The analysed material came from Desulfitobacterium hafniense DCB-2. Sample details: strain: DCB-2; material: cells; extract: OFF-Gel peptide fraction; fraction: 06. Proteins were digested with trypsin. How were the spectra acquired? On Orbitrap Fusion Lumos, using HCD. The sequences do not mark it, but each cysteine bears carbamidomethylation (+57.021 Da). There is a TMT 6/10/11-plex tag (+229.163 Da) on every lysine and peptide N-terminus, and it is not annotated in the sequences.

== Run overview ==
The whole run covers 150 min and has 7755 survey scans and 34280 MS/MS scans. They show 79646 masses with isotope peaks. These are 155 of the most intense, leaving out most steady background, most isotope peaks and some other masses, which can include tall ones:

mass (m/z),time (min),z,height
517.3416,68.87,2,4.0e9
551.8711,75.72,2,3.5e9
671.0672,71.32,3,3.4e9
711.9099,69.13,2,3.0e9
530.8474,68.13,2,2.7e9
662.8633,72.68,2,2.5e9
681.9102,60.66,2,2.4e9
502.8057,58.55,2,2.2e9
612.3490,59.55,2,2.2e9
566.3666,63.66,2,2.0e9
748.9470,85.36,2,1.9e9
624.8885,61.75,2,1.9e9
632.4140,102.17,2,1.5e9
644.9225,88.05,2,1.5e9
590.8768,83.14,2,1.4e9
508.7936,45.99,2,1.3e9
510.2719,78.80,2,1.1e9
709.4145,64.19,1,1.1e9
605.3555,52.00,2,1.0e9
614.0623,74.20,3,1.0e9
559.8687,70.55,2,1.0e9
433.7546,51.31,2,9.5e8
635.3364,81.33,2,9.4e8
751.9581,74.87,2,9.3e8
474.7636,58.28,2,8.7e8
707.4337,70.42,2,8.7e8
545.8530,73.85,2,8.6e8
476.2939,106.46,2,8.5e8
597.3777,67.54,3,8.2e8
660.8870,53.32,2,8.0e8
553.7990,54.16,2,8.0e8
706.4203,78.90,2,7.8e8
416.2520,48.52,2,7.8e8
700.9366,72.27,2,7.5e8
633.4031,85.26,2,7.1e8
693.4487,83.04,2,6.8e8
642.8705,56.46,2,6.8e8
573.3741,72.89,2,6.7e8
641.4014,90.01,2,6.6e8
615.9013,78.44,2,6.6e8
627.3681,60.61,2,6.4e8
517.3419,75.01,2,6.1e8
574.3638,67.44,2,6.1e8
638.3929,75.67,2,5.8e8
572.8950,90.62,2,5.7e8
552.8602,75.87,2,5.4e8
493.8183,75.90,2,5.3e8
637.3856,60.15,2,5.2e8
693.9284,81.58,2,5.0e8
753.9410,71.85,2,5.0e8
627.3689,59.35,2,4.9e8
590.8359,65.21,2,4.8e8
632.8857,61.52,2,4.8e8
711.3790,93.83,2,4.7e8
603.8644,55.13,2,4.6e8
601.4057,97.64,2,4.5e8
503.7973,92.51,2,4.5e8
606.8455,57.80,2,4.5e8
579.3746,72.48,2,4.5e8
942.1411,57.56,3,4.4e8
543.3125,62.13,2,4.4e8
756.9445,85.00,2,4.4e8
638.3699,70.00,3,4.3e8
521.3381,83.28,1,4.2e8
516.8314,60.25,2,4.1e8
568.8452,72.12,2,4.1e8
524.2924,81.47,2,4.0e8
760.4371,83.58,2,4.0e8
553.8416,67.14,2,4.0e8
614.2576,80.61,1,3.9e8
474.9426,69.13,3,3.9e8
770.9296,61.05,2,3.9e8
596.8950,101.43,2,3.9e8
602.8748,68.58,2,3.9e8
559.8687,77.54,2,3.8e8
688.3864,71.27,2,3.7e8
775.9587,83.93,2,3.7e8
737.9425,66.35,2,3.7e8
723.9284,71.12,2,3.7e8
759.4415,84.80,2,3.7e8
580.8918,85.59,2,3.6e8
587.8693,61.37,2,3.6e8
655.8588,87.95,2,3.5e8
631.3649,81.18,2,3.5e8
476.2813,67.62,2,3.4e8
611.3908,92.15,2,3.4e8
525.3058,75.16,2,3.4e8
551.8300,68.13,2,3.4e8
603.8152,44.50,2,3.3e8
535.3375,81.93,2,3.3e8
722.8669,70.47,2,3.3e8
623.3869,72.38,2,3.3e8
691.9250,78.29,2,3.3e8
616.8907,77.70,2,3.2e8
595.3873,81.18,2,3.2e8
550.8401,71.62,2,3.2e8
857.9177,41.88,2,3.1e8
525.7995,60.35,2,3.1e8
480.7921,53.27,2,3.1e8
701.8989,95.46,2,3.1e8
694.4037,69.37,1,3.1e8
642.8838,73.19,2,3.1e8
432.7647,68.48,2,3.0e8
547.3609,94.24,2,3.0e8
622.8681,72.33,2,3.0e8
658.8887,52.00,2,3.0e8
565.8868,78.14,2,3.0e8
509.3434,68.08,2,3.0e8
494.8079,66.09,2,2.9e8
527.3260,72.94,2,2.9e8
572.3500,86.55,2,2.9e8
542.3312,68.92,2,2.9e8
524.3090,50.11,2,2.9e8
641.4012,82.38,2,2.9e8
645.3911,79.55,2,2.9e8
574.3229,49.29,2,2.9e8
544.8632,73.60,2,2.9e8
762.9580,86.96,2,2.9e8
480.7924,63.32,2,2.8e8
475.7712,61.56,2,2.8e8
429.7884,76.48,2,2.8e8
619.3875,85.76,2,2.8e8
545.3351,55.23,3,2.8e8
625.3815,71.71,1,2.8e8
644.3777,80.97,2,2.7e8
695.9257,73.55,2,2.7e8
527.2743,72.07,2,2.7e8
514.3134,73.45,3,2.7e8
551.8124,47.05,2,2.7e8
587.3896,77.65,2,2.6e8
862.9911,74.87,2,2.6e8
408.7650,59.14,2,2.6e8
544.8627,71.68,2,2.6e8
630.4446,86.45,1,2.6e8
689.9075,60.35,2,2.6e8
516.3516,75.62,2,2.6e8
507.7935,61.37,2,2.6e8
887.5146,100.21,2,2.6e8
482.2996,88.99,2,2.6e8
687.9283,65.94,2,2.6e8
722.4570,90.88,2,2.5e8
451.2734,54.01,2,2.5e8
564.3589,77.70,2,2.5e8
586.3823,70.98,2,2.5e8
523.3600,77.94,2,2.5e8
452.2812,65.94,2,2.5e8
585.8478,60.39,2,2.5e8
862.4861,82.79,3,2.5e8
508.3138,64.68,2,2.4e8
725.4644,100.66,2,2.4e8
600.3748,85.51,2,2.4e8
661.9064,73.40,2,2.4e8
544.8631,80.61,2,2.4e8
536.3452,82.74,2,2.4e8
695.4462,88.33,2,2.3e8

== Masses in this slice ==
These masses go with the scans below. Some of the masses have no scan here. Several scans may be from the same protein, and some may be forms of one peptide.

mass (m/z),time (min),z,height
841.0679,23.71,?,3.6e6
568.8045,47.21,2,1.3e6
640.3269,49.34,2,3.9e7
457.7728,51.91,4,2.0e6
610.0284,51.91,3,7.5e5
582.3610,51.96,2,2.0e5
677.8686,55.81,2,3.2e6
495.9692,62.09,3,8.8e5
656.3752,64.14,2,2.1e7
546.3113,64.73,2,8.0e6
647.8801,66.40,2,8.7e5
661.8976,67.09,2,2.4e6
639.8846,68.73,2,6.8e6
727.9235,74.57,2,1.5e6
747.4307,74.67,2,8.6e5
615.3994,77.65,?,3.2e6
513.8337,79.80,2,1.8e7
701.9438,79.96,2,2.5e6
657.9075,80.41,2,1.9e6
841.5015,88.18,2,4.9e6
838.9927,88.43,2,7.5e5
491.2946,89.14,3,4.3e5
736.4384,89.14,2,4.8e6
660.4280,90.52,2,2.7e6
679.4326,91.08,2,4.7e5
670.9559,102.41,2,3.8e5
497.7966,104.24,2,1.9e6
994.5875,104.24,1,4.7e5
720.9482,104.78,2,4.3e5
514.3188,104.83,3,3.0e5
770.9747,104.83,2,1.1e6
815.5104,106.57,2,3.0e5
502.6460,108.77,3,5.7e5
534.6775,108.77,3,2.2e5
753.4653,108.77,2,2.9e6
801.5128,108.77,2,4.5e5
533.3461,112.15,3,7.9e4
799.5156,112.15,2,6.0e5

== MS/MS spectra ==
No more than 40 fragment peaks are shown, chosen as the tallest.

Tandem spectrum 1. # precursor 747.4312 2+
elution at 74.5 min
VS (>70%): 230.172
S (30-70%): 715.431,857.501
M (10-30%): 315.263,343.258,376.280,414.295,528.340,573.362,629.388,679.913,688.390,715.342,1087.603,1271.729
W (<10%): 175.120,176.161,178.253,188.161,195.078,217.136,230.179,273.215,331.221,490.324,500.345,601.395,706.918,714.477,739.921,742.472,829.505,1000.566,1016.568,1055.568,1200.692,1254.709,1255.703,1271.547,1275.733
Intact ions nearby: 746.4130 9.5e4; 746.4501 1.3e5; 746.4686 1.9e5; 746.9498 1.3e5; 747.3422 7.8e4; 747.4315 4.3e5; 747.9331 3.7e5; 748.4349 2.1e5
Candidate sequences:
* LANTLDM[Oxidation]NK	very high
Marked peaks: 376.280 y1, 490.324 y2, 343.258 b1, 414.295 b2, 528.340 b3, 629.388 b4, 742.472 b5, 857.501 b6, 573.362 y3-64, 688.390 y4-64, 1016.568 y7-64, 1087.603 y8-64, 315.263 a1, 500.345 a3, 601.395 a4, 714.477 a5, 829.505 a6, 715.431 prec-64^2, 230.172 intact tag

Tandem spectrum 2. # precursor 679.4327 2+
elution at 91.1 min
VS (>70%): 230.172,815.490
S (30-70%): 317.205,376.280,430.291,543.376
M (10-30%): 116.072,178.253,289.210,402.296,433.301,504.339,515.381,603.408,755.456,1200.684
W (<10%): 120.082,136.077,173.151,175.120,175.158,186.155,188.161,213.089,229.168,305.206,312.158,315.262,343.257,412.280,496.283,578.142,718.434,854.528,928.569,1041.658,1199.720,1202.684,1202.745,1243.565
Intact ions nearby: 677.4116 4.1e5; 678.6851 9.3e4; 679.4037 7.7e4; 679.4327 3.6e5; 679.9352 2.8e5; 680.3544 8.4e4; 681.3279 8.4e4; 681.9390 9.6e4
Candidate sequences:
* SLLPDVAGK	very high
Marked peaks: 376.280 y1, 433.301 y2, 504.339 y3, 603.408 y4, 718.434 y5, 815.490 y6, 928.569 y7, 1041.658 y8, 317.205 b1, 430.291 b2, 543.376 b3, 755.456 b5, 854.528 b6, 412.280 b2-18, 289.210 a1, 402.296 a2, 515.381 a3, 213.089 PD internal, 312.158 PDV internal, 230.172 intact tag

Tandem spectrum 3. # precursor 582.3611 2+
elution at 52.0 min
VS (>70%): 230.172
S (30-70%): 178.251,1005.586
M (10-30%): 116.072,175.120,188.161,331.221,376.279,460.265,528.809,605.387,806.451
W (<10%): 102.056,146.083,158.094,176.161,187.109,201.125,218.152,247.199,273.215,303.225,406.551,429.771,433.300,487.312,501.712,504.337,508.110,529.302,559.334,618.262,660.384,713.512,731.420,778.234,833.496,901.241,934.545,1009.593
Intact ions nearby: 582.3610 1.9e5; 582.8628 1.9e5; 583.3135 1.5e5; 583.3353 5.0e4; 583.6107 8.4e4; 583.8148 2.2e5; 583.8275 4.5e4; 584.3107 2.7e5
Candidate sequences: unidentified

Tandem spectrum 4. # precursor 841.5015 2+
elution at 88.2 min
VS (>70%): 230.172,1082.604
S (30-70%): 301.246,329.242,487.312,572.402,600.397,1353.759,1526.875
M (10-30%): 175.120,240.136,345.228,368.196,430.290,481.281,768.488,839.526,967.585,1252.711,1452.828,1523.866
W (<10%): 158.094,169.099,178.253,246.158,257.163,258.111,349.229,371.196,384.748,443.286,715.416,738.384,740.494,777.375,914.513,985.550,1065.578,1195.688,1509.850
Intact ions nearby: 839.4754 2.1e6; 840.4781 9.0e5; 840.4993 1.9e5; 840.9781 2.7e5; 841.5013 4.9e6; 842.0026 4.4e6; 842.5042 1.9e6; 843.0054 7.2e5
Candidate sequences:
* VTGLPAAQIQEVAR	very high
Marked peaks: 175.120 y1, 246.158 y2, 345.228 y3, 715.416 y6, 914.513 y8, 985.550 y9, 1082.604 y10, 1195.688 y11, 1252.711 y12, 1353.759 y13, 329.242 b1, 430.290 b2, 487.312 b3, 600.397 b4, 768.488 b6, 839.526 b7, 967.585 b8, 158.094 y1-17, 1065.578 y10-17, 301.246 a1, 572.402 a4, 740.494 a6, 169.099 PA internal, 240.136 PAA internal, 258.111 QE internal, 368.196 PAAQ internal, 371.196 IQE internal, 481.281 PAAQI internal, 230.172 intact tag

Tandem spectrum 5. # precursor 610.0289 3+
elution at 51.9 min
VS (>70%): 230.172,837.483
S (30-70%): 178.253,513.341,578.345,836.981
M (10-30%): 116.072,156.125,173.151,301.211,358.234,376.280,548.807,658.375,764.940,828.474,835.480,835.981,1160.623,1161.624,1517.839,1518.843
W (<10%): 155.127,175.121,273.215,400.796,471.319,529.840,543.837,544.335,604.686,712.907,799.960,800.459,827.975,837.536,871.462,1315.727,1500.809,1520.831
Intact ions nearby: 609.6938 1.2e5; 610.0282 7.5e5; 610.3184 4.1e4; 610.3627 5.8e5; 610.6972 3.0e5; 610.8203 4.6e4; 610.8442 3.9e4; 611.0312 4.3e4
Candidate sequences:
* AGIKEENDHK	high
Marked peaks: 376.280 y1, 513.341 y2, 871.462 y5, 301.211 b1, 358.234 b2, 471.319 b3, 543.837 b6^2, 658.375 b8^2, 273.215 a1, 230.172 intact tag, 544.335 b6^2 13C

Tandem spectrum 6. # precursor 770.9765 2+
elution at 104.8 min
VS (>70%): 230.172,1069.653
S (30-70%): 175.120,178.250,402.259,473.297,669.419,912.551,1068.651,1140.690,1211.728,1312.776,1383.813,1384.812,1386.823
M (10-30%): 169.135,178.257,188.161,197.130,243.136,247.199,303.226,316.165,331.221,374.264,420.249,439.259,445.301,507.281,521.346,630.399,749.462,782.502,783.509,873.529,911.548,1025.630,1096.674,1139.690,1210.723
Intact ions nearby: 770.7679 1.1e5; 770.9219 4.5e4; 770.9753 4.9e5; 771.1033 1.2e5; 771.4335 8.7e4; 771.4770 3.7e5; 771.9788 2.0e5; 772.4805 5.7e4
Candidate sequences:
* TAAPVLEIALTGR	very high
Marked peaks: 175.120 y1, 630.399 y6, 1068.651 y10, 1139.690 y11, 1210.723 y12, 331.221 b1, 402.259 b2, 473.297 b3, 669.419 b5, 782.502 b6, 911.548 b7, 316.165 y3-17, 303.226 a1, 374.264 a2, 445.301 a3, 439.259 PVLE internal, 230.172 intact tag

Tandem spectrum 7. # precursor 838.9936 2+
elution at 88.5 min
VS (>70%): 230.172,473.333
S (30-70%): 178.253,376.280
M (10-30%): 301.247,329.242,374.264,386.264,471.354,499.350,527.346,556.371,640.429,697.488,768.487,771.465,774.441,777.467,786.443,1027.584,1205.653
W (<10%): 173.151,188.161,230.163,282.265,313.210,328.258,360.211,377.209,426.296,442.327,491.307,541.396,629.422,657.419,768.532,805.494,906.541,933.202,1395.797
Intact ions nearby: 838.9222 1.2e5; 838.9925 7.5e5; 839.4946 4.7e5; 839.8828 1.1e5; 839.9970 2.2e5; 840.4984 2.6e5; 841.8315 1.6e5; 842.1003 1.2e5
Candidate sequences:
* VGIGTFTPSDPK	high
Marked peaks: 376.280 y1, 473.333 y2, 329.242 b1, 386.264 b2, 499.350 b3, 556.371 b4, 657.419 b5, 301.247 a1, 471.354 a3, 629.422 a5, 230.172 intact tag

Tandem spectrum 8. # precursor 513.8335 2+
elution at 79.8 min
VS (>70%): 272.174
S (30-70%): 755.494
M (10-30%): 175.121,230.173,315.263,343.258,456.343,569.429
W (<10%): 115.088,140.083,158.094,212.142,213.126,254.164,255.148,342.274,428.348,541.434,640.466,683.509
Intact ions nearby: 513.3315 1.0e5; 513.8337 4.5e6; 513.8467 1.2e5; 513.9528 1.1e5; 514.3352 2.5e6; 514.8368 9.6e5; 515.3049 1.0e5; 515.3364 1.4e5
Candidate sequences:
* IIIADPR	very high
Marked peaks: 175.121 y1, 272.174 y2, 343.258 b1, 456.343 b2, 569.429 b3, 640.466 b4, 755.494 b5, 158.094 y1-17, 254.164 y2-18, 255.148 y2-17, 315.263 a1, 428.348 a2, 541.434 a3, 230.173 intact tag

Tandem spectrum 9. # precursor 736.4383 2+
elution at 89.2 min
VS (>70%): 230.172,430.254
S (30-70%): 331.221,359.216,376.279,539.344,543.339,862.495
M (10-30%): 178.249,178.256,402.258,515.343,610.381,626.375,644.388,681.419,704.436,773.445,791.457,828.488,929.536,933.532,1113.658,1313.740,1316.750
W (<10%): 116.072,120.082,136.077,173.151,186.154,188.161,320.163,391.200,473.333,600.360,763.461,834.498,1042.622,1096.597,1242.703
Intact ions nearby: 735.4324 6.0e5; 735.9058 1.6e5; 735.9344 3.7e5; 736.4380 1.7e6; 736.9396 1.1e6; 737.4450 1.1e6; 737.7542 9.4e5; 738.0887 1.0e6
Candidate sequences:
* EAITFAAYK	very high
Marked peaks: 376.279 y1, 539.344 y2, 610.381 y3, 681.419 y4, 828.488 y5, 929.536 y6, 1042.622 y7, 1113.658 y8, 359.216 b1, 430.254 b2, 543.339 b3, 644.388 b4, 791.457 b5, 862.495 b6, 933.532 b7, 1096.597 b8, 626.375 b4-18, 773.445 b5-18, 331.221 a1, 402.258 a2, 515.343 a3, 763.461 a5, 834.498 a6, 320.163 TFA internal, 391.200 TFAA internal, 120.082 Imm-F, 136.077 Imm-Y, 230.172 intact tag

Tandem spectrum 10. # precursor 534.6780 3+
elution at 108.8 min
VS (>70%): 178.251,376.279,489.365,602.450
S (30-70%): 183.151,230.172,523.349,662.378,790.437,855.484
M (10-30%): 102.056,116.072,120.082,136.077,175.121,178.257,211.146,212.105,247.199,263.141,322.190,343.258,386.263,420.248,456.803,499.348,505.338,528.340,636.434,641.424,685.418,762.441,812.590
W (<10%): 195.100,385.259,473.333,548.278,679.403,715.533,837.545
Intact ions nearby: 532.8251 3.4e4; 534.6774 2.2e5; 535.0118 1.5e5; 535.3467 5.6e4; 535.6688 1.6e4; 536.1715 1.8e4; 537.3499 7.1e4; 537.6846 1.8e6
Candidate sequences:
* W[Trp->Kynurenin]IEQPLLLK	high
Marked peaks: 376.279 y1, 489.365 y2, 602.450 y3, 715.533 y4, 812.590 y5, 420.248 b1, 662.378 b3, 790.437 b4, 505.338 a2, 762.441 a4, 183.151 PL-28 internal, 211.146 PL internal, 102.056 Imm-E, 230.172 intact tag

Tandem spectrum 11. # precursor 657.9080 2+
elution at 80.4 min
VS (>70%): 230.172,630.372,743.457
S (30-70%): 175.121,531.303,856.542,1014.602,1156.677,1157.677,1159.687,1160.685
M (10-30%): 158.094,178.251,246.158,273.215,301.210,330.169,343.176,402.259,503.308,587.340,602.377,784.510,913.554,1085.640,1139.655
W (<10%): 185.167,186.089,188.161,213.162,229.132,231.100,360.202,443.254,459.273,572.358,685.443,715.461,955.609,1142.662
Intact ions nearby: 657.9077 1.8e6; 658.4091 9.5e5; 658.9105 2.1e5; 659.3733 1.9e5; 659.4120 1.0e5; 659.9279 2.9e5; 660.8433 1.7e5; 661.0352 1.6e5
Candidate sequences:
* ATEVILVNAR	very high
Marked peaks: 175.121 y1, 246.158 y2, 360.202 y3, 459.273 y4, 572.358 y5, 685.443 y6, 784.510 y7, 913.554 y8, 1014.602 y9, 301.210 b1, 402.259 b2, 531.303 b3, 630.372 b4, 743.457 b5, 856.542 b6, 955.609 b7, 158.094 y1-17, 229.132 y2-17, 343.176 y3-17, 273.215 a1, 503.308 a3, 602.377 a4, 715.461 a5, 185.167 VI-28 internal, 186.089 NA internal, 213.162 VI internal, 231.100 TE internal, 330.169 TEV internal, 443.254 TEVI internal, 230.172 intact tag

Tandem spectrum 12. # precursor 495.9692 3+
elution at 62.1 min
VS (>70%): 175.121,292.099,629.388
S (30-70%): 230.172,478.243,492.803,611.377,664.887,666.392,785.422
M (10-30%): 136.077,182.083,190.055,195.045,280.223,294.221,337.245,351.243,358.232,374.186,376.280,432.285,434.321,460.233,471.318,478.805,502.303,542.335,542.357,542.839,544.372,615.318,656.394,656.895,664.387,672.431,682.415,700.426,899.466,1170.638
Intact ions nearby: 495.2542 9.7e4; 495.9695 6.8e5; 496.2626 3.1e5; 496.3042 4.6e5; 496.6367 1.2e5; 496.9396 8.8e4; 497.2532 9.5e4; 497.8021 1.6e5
Candidate sequences:
* KNPGEVLDR	very high
Marked peaks: 175.121 y1, 502.303 y4, 785.422 y7, 899.466 y8, 294.221 b1^2, 351.243 b2^2, 492.803 b5^2, 542.335 b6^2, 656.394 b8^2, 230.172 intact tag, 542.839 b6^2 13C, 656.895 b8^2 13C

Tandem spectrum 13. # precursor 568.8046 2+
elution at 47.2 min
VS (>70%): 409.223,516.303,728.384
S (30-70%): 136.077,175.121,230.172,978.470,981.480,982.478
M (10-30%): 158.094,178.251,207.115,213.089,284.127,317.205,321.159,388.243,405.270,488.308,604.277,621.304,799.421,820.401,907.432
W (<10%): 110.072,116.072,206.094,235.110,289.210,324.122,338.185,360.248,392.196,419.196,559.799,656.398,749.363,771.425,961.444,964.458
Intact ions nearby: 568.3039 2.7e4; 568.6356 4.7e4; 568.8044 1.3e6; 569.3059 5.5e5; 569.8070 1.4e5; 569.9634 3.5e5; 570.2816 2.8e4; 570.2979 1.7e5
Candidate sequences:
* SAQPDAYR	very high
Marked peaks: 175.121 y1, 338.185 y2, 409.223 y3, 621.304 y5, 749.363 y6, 820.401 y7, 317.205 b1, 388.243 b2, 516.303 b3, 728.384 b5, 799.421 b6, 158.094 y1-17, 321.159 y2-17, 392.196 y3-17, 604.277 y5-17, 289.210 a1, 360.248 a2, 488.308 a3, 771.425 a6, 559.799 prec-18^2, 207.115 AY-28 internal, 213.089 PD internal, 235.110 AY internal, 284.127 PDA internal, 136.077 Imm-Y, 230.172 intact tag

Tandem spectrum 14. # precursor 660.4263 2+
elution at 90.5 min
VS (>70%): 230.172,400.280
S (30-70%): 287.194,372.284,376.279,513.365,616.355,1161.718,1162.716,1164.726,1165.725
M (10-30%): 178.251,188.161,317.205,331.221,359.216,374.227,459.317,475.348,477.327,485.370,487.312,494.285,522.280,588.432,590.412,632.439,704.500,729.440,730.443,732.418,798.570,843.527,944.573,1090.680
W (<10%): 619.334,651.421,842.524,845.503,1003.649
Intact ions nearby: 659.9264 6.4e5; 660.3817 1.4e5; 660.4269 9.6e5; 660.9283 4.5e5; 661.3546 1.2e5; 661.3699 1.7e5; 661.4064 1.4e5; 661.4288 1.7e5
Candidate sequences:
* EYPILVK	high
Marked peaks: 376.279 y1, 475.348 y2, 588.432 y3, 798.570 y5, 359.216 b1, 522.280 b2, 619.334 b3, 732.418 b4, 845.503 b5, 944.573 b6, 331.221 a1, 494.285 a2, 651.421 prec-18^2, 230.172 intact tag

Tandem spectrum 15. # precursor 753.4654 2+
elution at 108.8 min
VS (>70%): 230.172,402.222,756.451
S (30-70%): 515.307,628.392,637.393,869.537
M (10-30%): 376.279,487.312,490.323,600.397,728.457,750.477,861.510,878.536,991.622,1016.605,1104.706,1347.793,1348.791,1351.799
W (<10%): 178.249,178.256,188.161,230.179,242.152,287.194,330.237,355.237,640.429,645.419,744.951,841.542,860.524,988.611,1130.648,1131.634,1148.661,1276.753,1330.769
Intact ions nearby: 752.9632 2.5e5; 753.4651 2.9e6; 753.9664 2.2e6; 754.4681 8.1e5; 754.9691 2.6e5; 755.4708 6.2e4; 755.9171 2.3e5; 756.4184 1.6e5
Candidate sequences:
* GDLIQLFNK	very high
Marked peaks: 376.279 y1, 490.323 y2, 637.393 y3, 750.477 y4, 878.536 y5, 991.622 y6, 1104.706 y7, 287.194 b1, 402.222 b2, 515.307 b3, 628.392 b4, 756.451 b5, 869.537 b6, 1016.605 b7, 1130.648 b8, 861.510 y5-17, 487.312 a3, 600.397 a4, 728.457 a5, 841.542 a6, 988.611 a7, 744.951 prec-17^2, 242.152 IQ internal, 355.237 LIQ internal, 230.172 intact tag

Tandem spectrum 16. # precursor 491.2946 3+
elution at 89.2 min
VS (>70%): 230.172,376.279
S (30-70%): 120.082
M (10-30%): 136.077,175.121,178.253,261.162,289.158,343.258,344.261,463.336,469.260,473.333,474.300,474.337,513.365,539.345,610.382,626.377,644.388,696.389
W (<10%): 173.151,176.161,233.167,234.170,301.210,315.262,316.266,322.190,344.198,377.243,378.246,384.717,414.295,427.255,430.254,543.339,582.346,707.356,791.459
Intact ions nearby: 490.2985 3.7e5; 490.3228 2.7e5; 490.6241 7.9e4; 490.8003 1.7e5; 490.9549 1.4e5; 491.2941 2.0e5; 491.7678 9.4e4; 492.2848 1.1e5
The same neutral mass as scan 9, in a different charge state and at about the same time. The peaks in common include that scan's b2, b3, b4, b5, y1, y2 and y3.
Candidate sequences:
* EAITFAAYK	very high
Marked peaks: 376.279 y1, 539.345 y2, 610.382 y3, 430.254 b2, 543.339 b3, 644.388 b4, 791.459 b5, 626.377 b4-18, 120.082 Imm-F, 136.077 Imm-Y, 230.172 intact tag

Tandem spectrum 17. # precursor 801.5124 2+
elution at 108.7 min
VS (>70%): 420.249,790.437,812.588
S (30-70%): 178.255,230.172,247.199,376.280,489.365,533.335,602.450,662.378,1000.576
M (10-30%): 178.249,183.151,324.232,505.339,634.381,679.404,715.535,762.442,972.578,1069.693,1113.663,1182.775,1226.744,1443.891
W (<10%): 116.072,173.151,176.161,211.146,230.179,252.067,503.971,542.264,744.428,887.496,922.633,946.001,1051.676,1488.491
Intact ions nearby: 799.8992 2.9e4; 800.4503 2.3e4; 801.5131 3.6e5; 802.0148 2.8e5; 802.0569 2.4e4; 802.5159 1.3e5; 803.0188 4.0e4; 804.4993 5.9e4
Same neutral mass as scan 10, in a different charge state and at about the same time. Shared peaks include that scan's b1, b3, b4, y1, y2, y3, y4 and y5.
Candidate sequences:
* W[Trp->Kynurenin]IEQPLLLK	high
Marked peaks: 376.280 y1, 489.365 y2, 602.450 y3, 715.535 y4, 812.588 y5, 1069.693 y7, 1182.775 y8, 420.249 b1, 533.335 b2, 662.378 b3, 790.437 b4, 887.496 b5, 1000.576 b6, 1113.663 b7, 1226.744 b8, 1051.676 y7-18, 505.339 a2, 634.381 a3, 762.442 a4, 972.578 a6, 183.151 PL-28 internal, 211.146 PL internal, 324.232 PLL internal, 230.172 intact tag

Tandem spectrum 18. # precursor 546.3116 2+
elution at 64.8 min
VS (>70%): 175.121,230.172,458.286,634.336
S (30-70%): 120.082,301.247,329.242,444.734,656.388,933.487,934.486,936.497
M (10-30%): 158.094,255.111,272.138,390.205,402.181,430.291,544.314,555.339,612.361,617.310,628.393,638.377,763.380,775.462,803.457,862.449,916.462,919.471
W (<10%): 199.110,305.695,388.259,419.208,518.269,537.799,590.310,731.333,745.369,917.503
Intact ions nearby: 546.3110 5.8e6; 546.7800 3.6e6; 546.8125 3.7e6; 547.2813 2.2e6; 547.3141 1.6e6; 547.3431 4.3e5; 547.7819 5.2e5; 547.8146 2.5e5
Candidate sequences:
* VEPTFNR	very high
Marked peaks: 175.121 y1, 634.336 y5, 763.380 y6, 329.242 b1, 458.286 b2, 555.339 b3, 656.388 b4, 803.457 b5, 917.503 b6, 158.094 y1-17, 272.138 y2-17, 419.208 y3-17, 617.310 y5-17, 745.369 y6-18, 638.377 b4-18, 301.247 a1, 430.291 a2, 628.393 a4, 775.462 a5, 537.799 prec-17^2, 199.110 PT internal, 120.082 Imm-F, 230.172 intact tag

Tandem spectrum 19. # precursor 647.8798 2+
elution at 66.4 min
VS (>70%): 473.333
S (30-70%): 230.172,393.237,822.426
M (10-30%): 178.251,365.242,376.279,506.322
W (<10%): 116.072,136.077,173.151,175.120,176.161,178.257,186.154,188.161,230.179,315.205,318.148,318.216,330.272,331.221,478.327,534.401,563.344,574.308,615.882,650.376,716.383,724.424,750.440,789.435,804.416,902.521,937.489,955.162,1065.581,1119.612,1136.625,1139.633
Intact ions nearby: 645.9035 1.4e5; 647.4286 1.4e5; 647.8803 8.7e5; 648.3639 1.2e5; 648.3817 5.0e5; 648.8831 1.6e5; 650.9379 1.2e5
Candidate sequences:
* YIGSGDPK	very high
Marked peaks: 376.279 y1, 473.333 y2, 789.435 y6, 902.521 y7, 393.237 b1, 506.322 b2, 563.344 b3, 650.376 b4, 822.426 b6, 804.416 b6-18, 365.242 a1, 478.327 a2, 136.077 Imm-Y, 230.172 intact tag

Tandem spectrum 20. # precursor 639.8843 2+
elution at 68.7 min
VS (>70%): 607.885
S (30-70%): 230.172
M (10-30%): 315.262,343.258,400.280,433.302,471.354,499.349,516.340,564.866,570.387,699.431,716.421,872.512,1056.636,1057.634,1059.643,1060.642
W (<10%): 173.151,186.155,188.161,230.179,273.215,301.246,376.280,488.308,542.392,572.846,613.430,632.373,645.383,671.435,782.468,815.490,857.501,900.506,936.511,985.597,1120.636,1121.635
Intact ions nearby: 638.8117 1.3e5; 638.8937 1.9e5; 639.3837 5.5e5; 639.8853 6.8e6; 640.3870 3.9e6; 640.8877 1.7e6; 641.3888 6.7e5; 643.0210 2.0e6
Candidate sequences:
* LGVAEM[Oxidation]GK	very high
Marked peaks: 376.280 y1, 433.302 y2, 936.511 y7, 343.258 b1, 400.280 b2, 499.349 b3, 570.387 b4, 699.431 b5, 516.340 y3-64, 645.383 y4-64, 716.421 y5-64, 815.490 y6-64, 872.512 y7-64, 782.468 b6-64, 315.262 a1, 471.354 a3, 542.392 a4, 671.435 a5, 607.885 prec-64^2, 230.172 intact tag

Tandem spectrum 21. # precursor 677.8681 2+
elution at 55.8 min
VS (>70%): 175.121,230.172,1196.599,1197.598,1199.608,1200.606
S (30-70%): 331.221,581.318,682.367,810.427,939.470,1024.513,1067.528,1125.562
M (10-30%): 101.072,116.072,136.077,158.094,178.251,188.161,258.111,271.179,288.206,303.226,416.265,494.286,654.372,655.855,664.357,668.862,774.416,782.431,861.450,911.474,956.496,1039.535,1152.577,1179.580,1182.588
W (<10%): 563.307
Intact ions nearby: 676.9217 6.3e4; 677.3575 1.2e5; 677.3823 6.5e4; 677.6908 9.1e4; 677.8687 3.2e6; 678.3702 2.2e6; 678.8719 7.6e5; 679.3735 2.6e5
Candidate sequences:
* TYSTQEQLR	very high
Marked peaks: 175.121 y1, 288.206 y2, 416.265 y3, 774.416 y6, 861.450 y7, 1024.513 y8, 331.221 b1, 494.286 b2, 581.318 b3, 682.367 b4, 810.427 b5, 939.470 b6, 1067.528 b7, 158.094 y1-17, 271.179 y2-17, 563.307 b3-18, 664.357 b4-18, 303.226 a1, 654.372 a4, 782.431 a5, 911.474 a6, 1039.535 a7, 668.862 prec-18^2, 258.111 QE internal, 101.072 Imm-Q, 136.077 Imm-Y, 230.172 intact tag

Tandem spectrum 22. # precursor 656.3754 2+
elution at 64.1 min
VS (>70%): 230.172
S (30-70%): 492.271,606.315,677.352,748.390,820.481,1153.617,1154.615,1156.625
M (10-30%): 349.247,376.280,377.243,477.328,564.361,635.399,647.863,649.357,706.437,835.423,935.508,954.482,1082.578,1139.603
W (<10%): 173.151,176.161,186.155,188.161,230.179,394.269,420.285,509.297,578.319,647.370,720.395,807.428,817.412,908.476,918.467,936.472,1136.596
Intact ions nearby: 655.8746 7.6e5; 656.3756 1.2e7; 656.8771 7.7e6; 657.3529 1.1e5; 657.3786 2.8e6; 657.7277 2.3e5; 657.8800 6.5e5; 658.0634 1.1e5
Candidate sequences:
* FDNAASTK	very high
Marked peaks: 376.280 y1, 477.328 y2, 564.361 y3, 635.399 y4, 706.437 y5, 820.481 y6, 935.508 y7, 377.243 b1, 492.271 b2, 606.315 b3, 677.352 b4, 748.390 b5, 835.423 b6, 936.472 b7, 817.412 b6-18, 918.467 b7-18, 349.247 a1, 578.319 a3, 649.357 a4, 720.395 a5, 807.428 a6, 908.476 a7, 647.370 prec-18^2, 647.863 prec-17^2, 230.172 intact tag

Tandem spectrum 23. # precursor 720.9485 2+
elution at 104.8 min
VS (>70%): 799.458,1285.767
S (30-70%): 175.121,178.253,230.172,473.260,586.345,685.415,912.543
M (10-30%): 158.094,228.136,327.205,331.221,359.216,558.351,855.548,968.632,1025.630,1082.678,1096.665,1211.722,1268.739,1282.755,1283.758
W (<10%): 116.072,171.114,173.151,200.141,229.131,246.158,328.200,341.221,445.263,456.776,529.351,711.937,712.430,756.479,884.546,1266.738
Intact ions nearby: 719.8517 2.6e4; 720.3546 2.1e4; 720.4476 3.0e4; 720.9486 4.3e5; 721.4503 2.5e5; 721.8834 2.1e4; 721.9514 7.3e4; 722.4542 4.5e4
Candidate sequences:
* ENLVNLIAVAR	very high
Marked peaks: 175.121 y1, 246.158 y2, 529.351 y5, 756.479 y7, 855.548 y8, 968.632 y9, 1082.678 y10, 359.216 b1, 473.260 b2, 586.345 b3, 685.415 b4, 799.458 b5, 912.543 b6, 1025.630 b7, 1096.665 b8, 158.094 y1-17, 229.131 y2-17, 328.200 y3-17, 331.221 a1, 445.263 a2, 558.351 a3, 884.546 a6, 711.937 prec-18^2, 712.430 prec-17^2, 171.114 AV internal, 200.141 NL-28 internal, 228.136 NL internal, 327.205 NLV internal, 341.221 NLI internal, 230.172 intact tag

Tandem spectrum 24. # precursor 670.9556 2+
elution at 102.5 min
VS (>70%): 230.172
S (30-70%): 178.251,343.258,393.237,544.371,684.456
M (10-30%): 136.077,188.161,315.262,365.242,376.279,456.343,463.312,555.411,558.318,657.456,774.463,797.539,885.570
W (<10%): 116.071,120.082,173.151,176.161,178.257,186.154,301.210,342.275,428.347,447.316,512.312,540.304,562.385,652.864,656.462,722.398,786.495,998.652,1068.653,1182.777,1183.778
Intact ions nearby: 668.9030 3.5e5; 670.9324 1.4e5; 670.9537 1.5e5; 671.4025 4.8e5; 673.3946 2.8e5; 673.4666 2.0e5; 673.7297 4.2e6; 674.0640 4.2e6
Candidate sequences:
* LLVELPAK	very high
Marked peaks: 376.279 y1, 447.316 y2, 544.371 y3, 657.456 y4, 786.495 y5, 885.570 y6, 998.652 y7, 343.258 b1, 456.343 b2, 555.411 b3, 684.456 b4, 797.539 b5, 315.262 a1, 428.347 a2, 656.462 a4, 230.172 intact tag

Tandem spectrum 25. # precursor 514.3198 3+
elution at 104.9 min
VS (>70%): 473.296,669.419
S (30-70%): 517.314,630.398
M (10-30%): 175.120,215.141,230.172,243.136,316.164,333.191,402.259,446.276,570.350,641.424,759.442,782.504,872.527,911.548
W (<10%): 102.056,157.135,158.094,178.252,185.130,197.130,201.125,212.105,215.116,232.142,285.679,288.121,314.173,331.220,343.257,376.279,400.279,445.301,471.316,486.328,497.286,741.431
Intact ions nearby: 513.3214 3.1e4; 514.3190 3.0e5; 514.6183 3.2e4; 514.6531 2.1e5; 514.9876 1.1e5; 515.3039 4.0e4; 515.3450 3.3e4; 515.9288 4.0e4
The same neutral mass as scan 6, in a different charge state and at about the same time. Shared peaks include that scan's b1, b2, b3, b5, b6, b7, y1 and y6.
Candidate sequences:
* TAAPVLEIALTGR	very high
Marked peaks: 175.120 y1, 232.142 y2, 333.191 y3, 446.276 y4, 517.314 y5, 630.398 y6, 759.442 y7, 872.527 y8, 331.220 b1, 402.259 b2, 473.296 b3, 570.350 b4, 669.419 b5, 782.504 b6, 911.548 b7, 158.094 y1-17, 215.116 y2-17, 316.164 y3-17, 741.431 y7-18, 445.301 a3, 641.424 a5, 157.135 IA-28 internal, 185.130 IA internal, 197.130 PV internal, 215.141 LT internal, 243.136 LE internal, 314.173 EIA internal, 102.056 Imm-E, 230.172 intact tag

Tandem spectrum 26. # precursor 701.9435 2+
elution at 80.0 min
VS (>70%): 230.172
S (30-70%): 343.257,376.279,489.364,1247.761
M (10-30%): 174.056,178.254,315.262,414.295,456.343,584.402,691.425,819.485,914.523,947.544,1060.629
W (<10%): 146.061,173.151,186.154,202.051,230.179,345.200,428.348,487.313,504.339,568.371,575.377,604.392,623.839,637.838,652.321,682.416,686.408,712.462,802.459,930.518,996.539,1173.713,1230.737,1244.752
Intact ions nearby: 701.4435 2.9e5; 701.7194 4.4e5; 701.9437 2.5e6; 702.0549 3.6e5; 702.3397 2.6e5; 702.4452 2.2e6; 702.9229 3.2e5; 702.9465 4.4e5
Candidate sequences:
* LIQQSDLK	very high
Marked peaks: 376.279 y1, 489.364 y2, 604.392 y3, 691.425 y4, 819.485 y5, 947.544 y6, 1060.629 y7, 343.257 b1, 456.343 b2, 584.402 b3, 712.462 b4, 914.523 b6, 802.459 y5-17, 930.518 y6-17, 315.262 a1, 428.348 a2, 230.172 intact tag

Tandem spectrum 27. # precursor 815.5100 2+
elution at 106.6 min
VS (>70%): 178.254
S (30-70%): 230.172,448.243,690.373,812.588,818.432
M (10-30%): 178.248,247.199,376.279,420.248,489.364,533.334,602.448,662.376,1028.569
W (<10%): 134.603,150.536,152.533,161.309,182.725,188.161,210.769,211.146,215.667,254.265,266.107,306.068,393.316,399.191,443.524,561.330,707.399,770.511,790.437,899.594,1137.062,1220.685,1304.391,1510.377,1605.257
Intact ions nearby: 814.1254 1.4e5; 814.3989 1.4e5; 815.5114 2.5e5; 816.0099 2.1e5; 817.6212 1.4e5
Compared with scan 10, this peptide measures about 27.99 Da heavier. The peaks in common include that scan's y1, y2, y3 and y5. Moved by the same mass: scan 10's b1 to 448.243, b3 to 690.373, b4 to 818.432.
Candidate sequences:
* W[Dioxidation]IEQPLLLK	high
Marked peaks: 376.279 y1, 489.364 y2, 602.448 y3, 812.588 y5, 448.243 b1, 561.330 b2, 690.373 b3, 818.432 b4, 1028.569 b6, 420.248 a1, 533.334 a2, 662.376 a3, 790.437 a4, 211.146 PL internal, 230.172 intact tag

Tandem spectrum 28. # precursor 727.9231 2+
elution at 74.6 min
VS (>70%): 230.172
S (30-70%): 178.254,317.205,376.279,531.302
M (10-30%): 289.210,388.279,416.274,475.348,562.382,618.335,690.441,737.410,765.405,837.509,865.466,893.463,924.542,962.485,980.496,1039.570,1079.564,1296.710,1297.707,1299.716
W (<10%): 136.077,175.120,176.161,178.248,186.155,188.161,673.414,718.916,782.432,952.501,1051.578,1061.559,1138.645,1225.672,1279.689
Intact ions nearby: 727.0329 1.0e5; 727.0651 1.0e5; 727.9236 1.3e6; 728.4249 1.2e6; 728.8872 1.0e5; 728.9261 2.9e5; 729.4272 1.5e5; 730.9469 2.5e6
Candidate sequences:
* SVDSFQSVK	very high
Marked peaks: 376.279 y1, 475.348 y2, 562.382 y3, 690.441 y4, 837.509 y5, 924.542 y6, 1039.570 y7, 1138.645 y8, 317.205 b1, 416.274 b2, 531.302 b3, 618.335 b4, 765.405 b5, 893.463 b6, 980.496 b7, 1079.564 b8, 673.414 y4-17, 962.485 b7-18, 1061.559 b8-18, 289.210 a1, 388.279 a2, 737.410 a5, 865.466 a6, 952.501 a7, 1051.578 a8, 718.916 prec-18^2, 230.172 intact tag

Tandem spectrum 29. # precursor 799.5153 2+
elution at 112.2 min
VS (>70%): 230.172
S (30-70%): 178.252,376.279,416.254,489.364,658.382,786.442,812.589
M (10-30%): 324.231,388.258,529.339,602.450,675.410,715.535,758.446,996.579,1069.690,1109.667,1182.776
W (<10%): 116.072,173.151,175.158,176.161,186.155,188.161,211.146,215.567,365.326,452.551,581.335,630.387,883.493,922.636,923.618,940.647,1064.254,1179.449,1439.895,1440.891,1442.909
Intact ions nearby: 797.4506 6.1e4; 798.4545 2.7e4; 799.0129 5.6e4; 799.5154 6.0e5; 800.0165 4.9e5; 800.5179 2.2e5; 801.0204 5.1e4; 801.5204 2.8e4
Compared with scan 17, the neutral mass is about 3.99 Da lighter. Recurring here: scan 17's y1, y2, y3, y4, y5, y7 and y8. Moved by the same mass: scan 17's b1 to 416.254, b2 to 529.339, b3 to 658.382, b4 to 786.442, b5 to 883.493.
Candidate sequences:
* WIEQPLLLK	very high
Marked peaks: 376.279 y1, 489.364 y2, 602.450 y3, 715.535 y4, 812.589 y5, 940.647 y6, 1069.690 y7, 1182.776 y8, 416.254 b1, 529.339 b2, 658.382 b3, 786.442 b4, 883.493 b5, 996.579 b6, 1109.667 b7, 923.618 y6-17, 388.258 a1, 630.387 a3, 758.446 a4, 211.146 PL internal, 324.231 PLL internal, 230.172 intact tag

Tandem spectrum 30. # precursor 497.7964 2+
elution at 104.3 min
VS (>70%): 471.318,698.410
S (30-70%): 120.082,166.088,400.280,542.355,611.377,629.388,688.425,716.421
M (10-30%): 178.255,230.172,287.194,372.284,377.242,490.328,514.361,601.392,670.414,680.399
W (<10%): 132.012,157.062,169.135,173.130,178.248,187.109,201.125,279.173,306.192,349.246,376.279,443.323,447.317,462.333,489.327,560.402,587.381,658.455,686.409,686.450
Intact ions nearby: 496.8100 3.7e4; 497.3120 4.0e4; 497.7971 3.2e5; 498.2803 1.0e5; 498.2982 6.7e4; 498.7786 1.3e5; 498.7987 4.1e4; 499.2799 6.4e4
Candidate sequences:
* GIAASSLF	very high
Marked peaks: 166.088 y1, 279.173 y2, 287.194 b1, 400.280 b2, 471.318 b3, 542.355 b4, 629.388 b5, 716.421 b6, 611.377 b5-18, 698.410 b6-18, 372.284 a2, 443.323 a3, 514.361 a4, 601.392 a5, 688.425 a6, 173.130 SL-28 internal, 201.125 SL internal, 120.082 Imm-F, 230.172 intact tag

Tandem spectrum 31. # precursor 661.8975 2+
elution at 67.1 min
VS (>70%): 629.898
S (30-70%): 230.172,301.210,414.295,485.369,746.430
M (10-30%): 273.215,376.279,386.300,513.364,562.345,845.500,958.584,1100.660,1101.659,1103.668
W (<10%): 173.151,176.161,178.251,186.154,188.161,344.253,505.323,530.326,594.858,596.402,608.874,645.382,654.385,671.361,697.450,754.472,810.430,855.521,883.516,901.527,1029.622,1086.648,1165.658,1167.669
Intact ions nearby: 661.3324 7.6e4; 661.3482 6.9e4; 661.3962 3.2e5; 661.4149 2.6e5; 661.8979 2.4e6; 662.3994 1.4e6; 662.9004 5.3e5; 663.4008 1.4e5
Candidate sequences:
* ALVM[Oxidation]TGEK	very high
Marked peaks: 376.279 y1, 505.323 y2, 562.345 y3, 810.430 y5, 301.210 b1, 414.295 b2, 513.364 b3, 645.382 y4-18, 746.430 y5-64, 845.500 y6-64, 958.584 y7-64, 596.402 b4-64, 697.450 b5-64, 754.472 b6-64, 883.516 b7-64, 273.215 a1, 386.300 a2, 485.369 a3, 629.898 prec-64^2, 230.172 intact tag

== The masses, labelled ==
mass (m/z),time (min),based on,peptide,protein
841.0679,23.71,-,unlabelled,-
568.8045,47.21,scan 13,SAQPDAYR,Methyltransferase type 11 (B8FSI9)
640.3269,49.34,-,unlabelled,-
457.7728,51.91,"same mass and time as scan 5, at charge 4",AGIKEENDHK,"Putative serine protein kinase, PrkA (B8FYV6)"
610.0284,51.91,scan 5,AGIKEENDHK,"Putative serine protein kinase, PrkA (B8FYV6)"
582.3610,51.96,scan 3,unlabelled,-
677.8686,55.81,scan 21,TYSTQEQLR,Binding-protein-dependent transport systems inner membrane component (B8FZY1)
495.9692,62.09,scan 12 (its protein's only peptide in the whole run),KNPGEVLDR,Fimbrial assembly family protein (B8FQA5) (rests on one peptide)
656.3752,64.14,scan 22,FDNAASTK,"4Fe-4S ferredoxin, iron-sulfur binding (B8G0Q6)"
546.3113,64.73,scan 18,VEPTFNR,"4Fe-4S ferredoxin, iron-sulfur binding (B8G0Q6)"
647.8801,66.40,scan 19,YIGSGDPK,"4Fe-4S ferredoxin, iron-sulfur binding (B8G0Q6)"
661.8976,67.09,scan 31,ALVM[Oxidation]TGEK,"4Fe-4S ferredoxin, iron-sulfur binding (B8G0Q6)"
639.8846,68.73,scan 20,LGVAEM[Oxidation]GK,Carboxynorspermidine decarboxylase (B8FP81)
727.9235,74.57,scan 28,SVDSFQSVK,Putative cell wall binding repeat 2-containing protein (B8FTA9)
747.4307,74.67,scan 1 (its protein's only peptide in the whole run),LANTLDM[Oxidation]NK,Uroporphyrinogen decarboxylase (URO-D) domain-containing protein (B8FZU6) (rests on one peptide)
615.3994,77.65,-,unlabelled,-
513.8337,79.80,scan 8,IIIADPR,napA
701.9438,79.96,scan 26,LIQQSDLK,"Putative serine protein kinase, PrkA (B8FYV6)"
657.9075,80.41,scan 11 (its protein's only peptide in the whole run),ATEVILVNAR,Metal dependent phosphohydrolase (B8FUL4) (rests on one peptide)
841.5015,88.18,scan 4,VTGLPAAQIQEVAR,napA
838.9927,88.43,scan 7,VGIGTFTPSDPK,"Putative serine protein kinase, PrkA (B8FYV6)"
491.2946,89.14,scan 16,EAITFAAYK,napA
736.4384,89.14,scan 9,EAITFAAYK,napA
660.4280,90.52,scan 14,EYPILVK,"Transcriptional regulator, TetR family (B8FRC2)"
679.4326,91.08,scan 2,SLLPDVAGK,Methyltransferase type 11 (B8FSI9)
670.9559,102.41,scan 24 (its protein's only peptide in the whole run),LLVELPAK,Abortive infection protein (B8G1K7) (rests on one peptide)
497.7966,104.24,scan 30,GIAASSLF,Carboxynorspermidine decarboxylase (B8FP81)
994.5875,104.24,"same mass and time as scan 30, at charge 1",GIAASSLF,Carboxynorspermidine decarboxylase (B8FP81)
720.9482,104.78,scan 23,ENLVNLIAVAR,"Putative serine protein kinase, PrkA (B8FYV6)"
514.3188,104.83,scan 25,TAAPVLEIALTGR,mutS
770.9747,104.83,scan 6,TAAPVLEIALTGR,mutS
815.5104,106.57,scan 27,W[Dioxidation]IEQPLLLK,mutS
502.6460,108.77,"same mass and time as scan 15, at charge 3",GDLIQLFNK,mutS
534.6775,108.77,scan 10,W[Trp->Kynurenin]IEQPLLLK,mutS
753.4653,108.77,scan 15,GDLIQLFNK,mutS
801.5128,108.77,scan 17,W[Trp->Kynurenin]IEQPLLLK,mutS
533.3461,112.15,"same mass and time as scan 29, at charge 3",WIEQPLLLK,mutS
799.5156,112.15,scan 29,WIEQPLLLK,mutS

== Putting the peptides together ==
- Scans 2 and 13: 2 peptides of Methyltransferase type 11 (Dhaf_2166, B8FSI9). These scans cover residues 38-46 and 214-221 of its 237 residues.
- Scans 4, 8, 9 and 16: 3 peptides of Nitrate reductase (napA, B8G227). These scans cover residues 241-247, 299-307 and 321-334 of its 758 residues.
- Scans 5, 7, 23 and 26: 4 peptides of Putative serine protein kinase, PrkA (Dhaf_3006, B8FYV6). These scans cover residues 51-60, 198-209, 336-343 and 457-467 of its 633 residues.
- Scans 6, 10, 15, 17, 25, 27 and 29: 3 peptides of DNA mismatch repair protein MutS (mutS, B8FWE9). These scans cover residues 38-50, 293-301 and 322-330 of its 850 residues.
- Scans 18, 19, 22 and 31: 4 peptides of 4Fe-4S ferredoxin, iron-sulfur binding (Dhaf_0257, B8G0Q6). These scans cover residues 109-116, 242-248, 363-370 and 515-522 of its 542 residues.
- Scans 20 and 30: 2 peptides of Carboxynorspermidine decarboxylase (Dhaf_1556, B8FP81). These scans cover residues 58-65 and 69-76 of its 376 residues.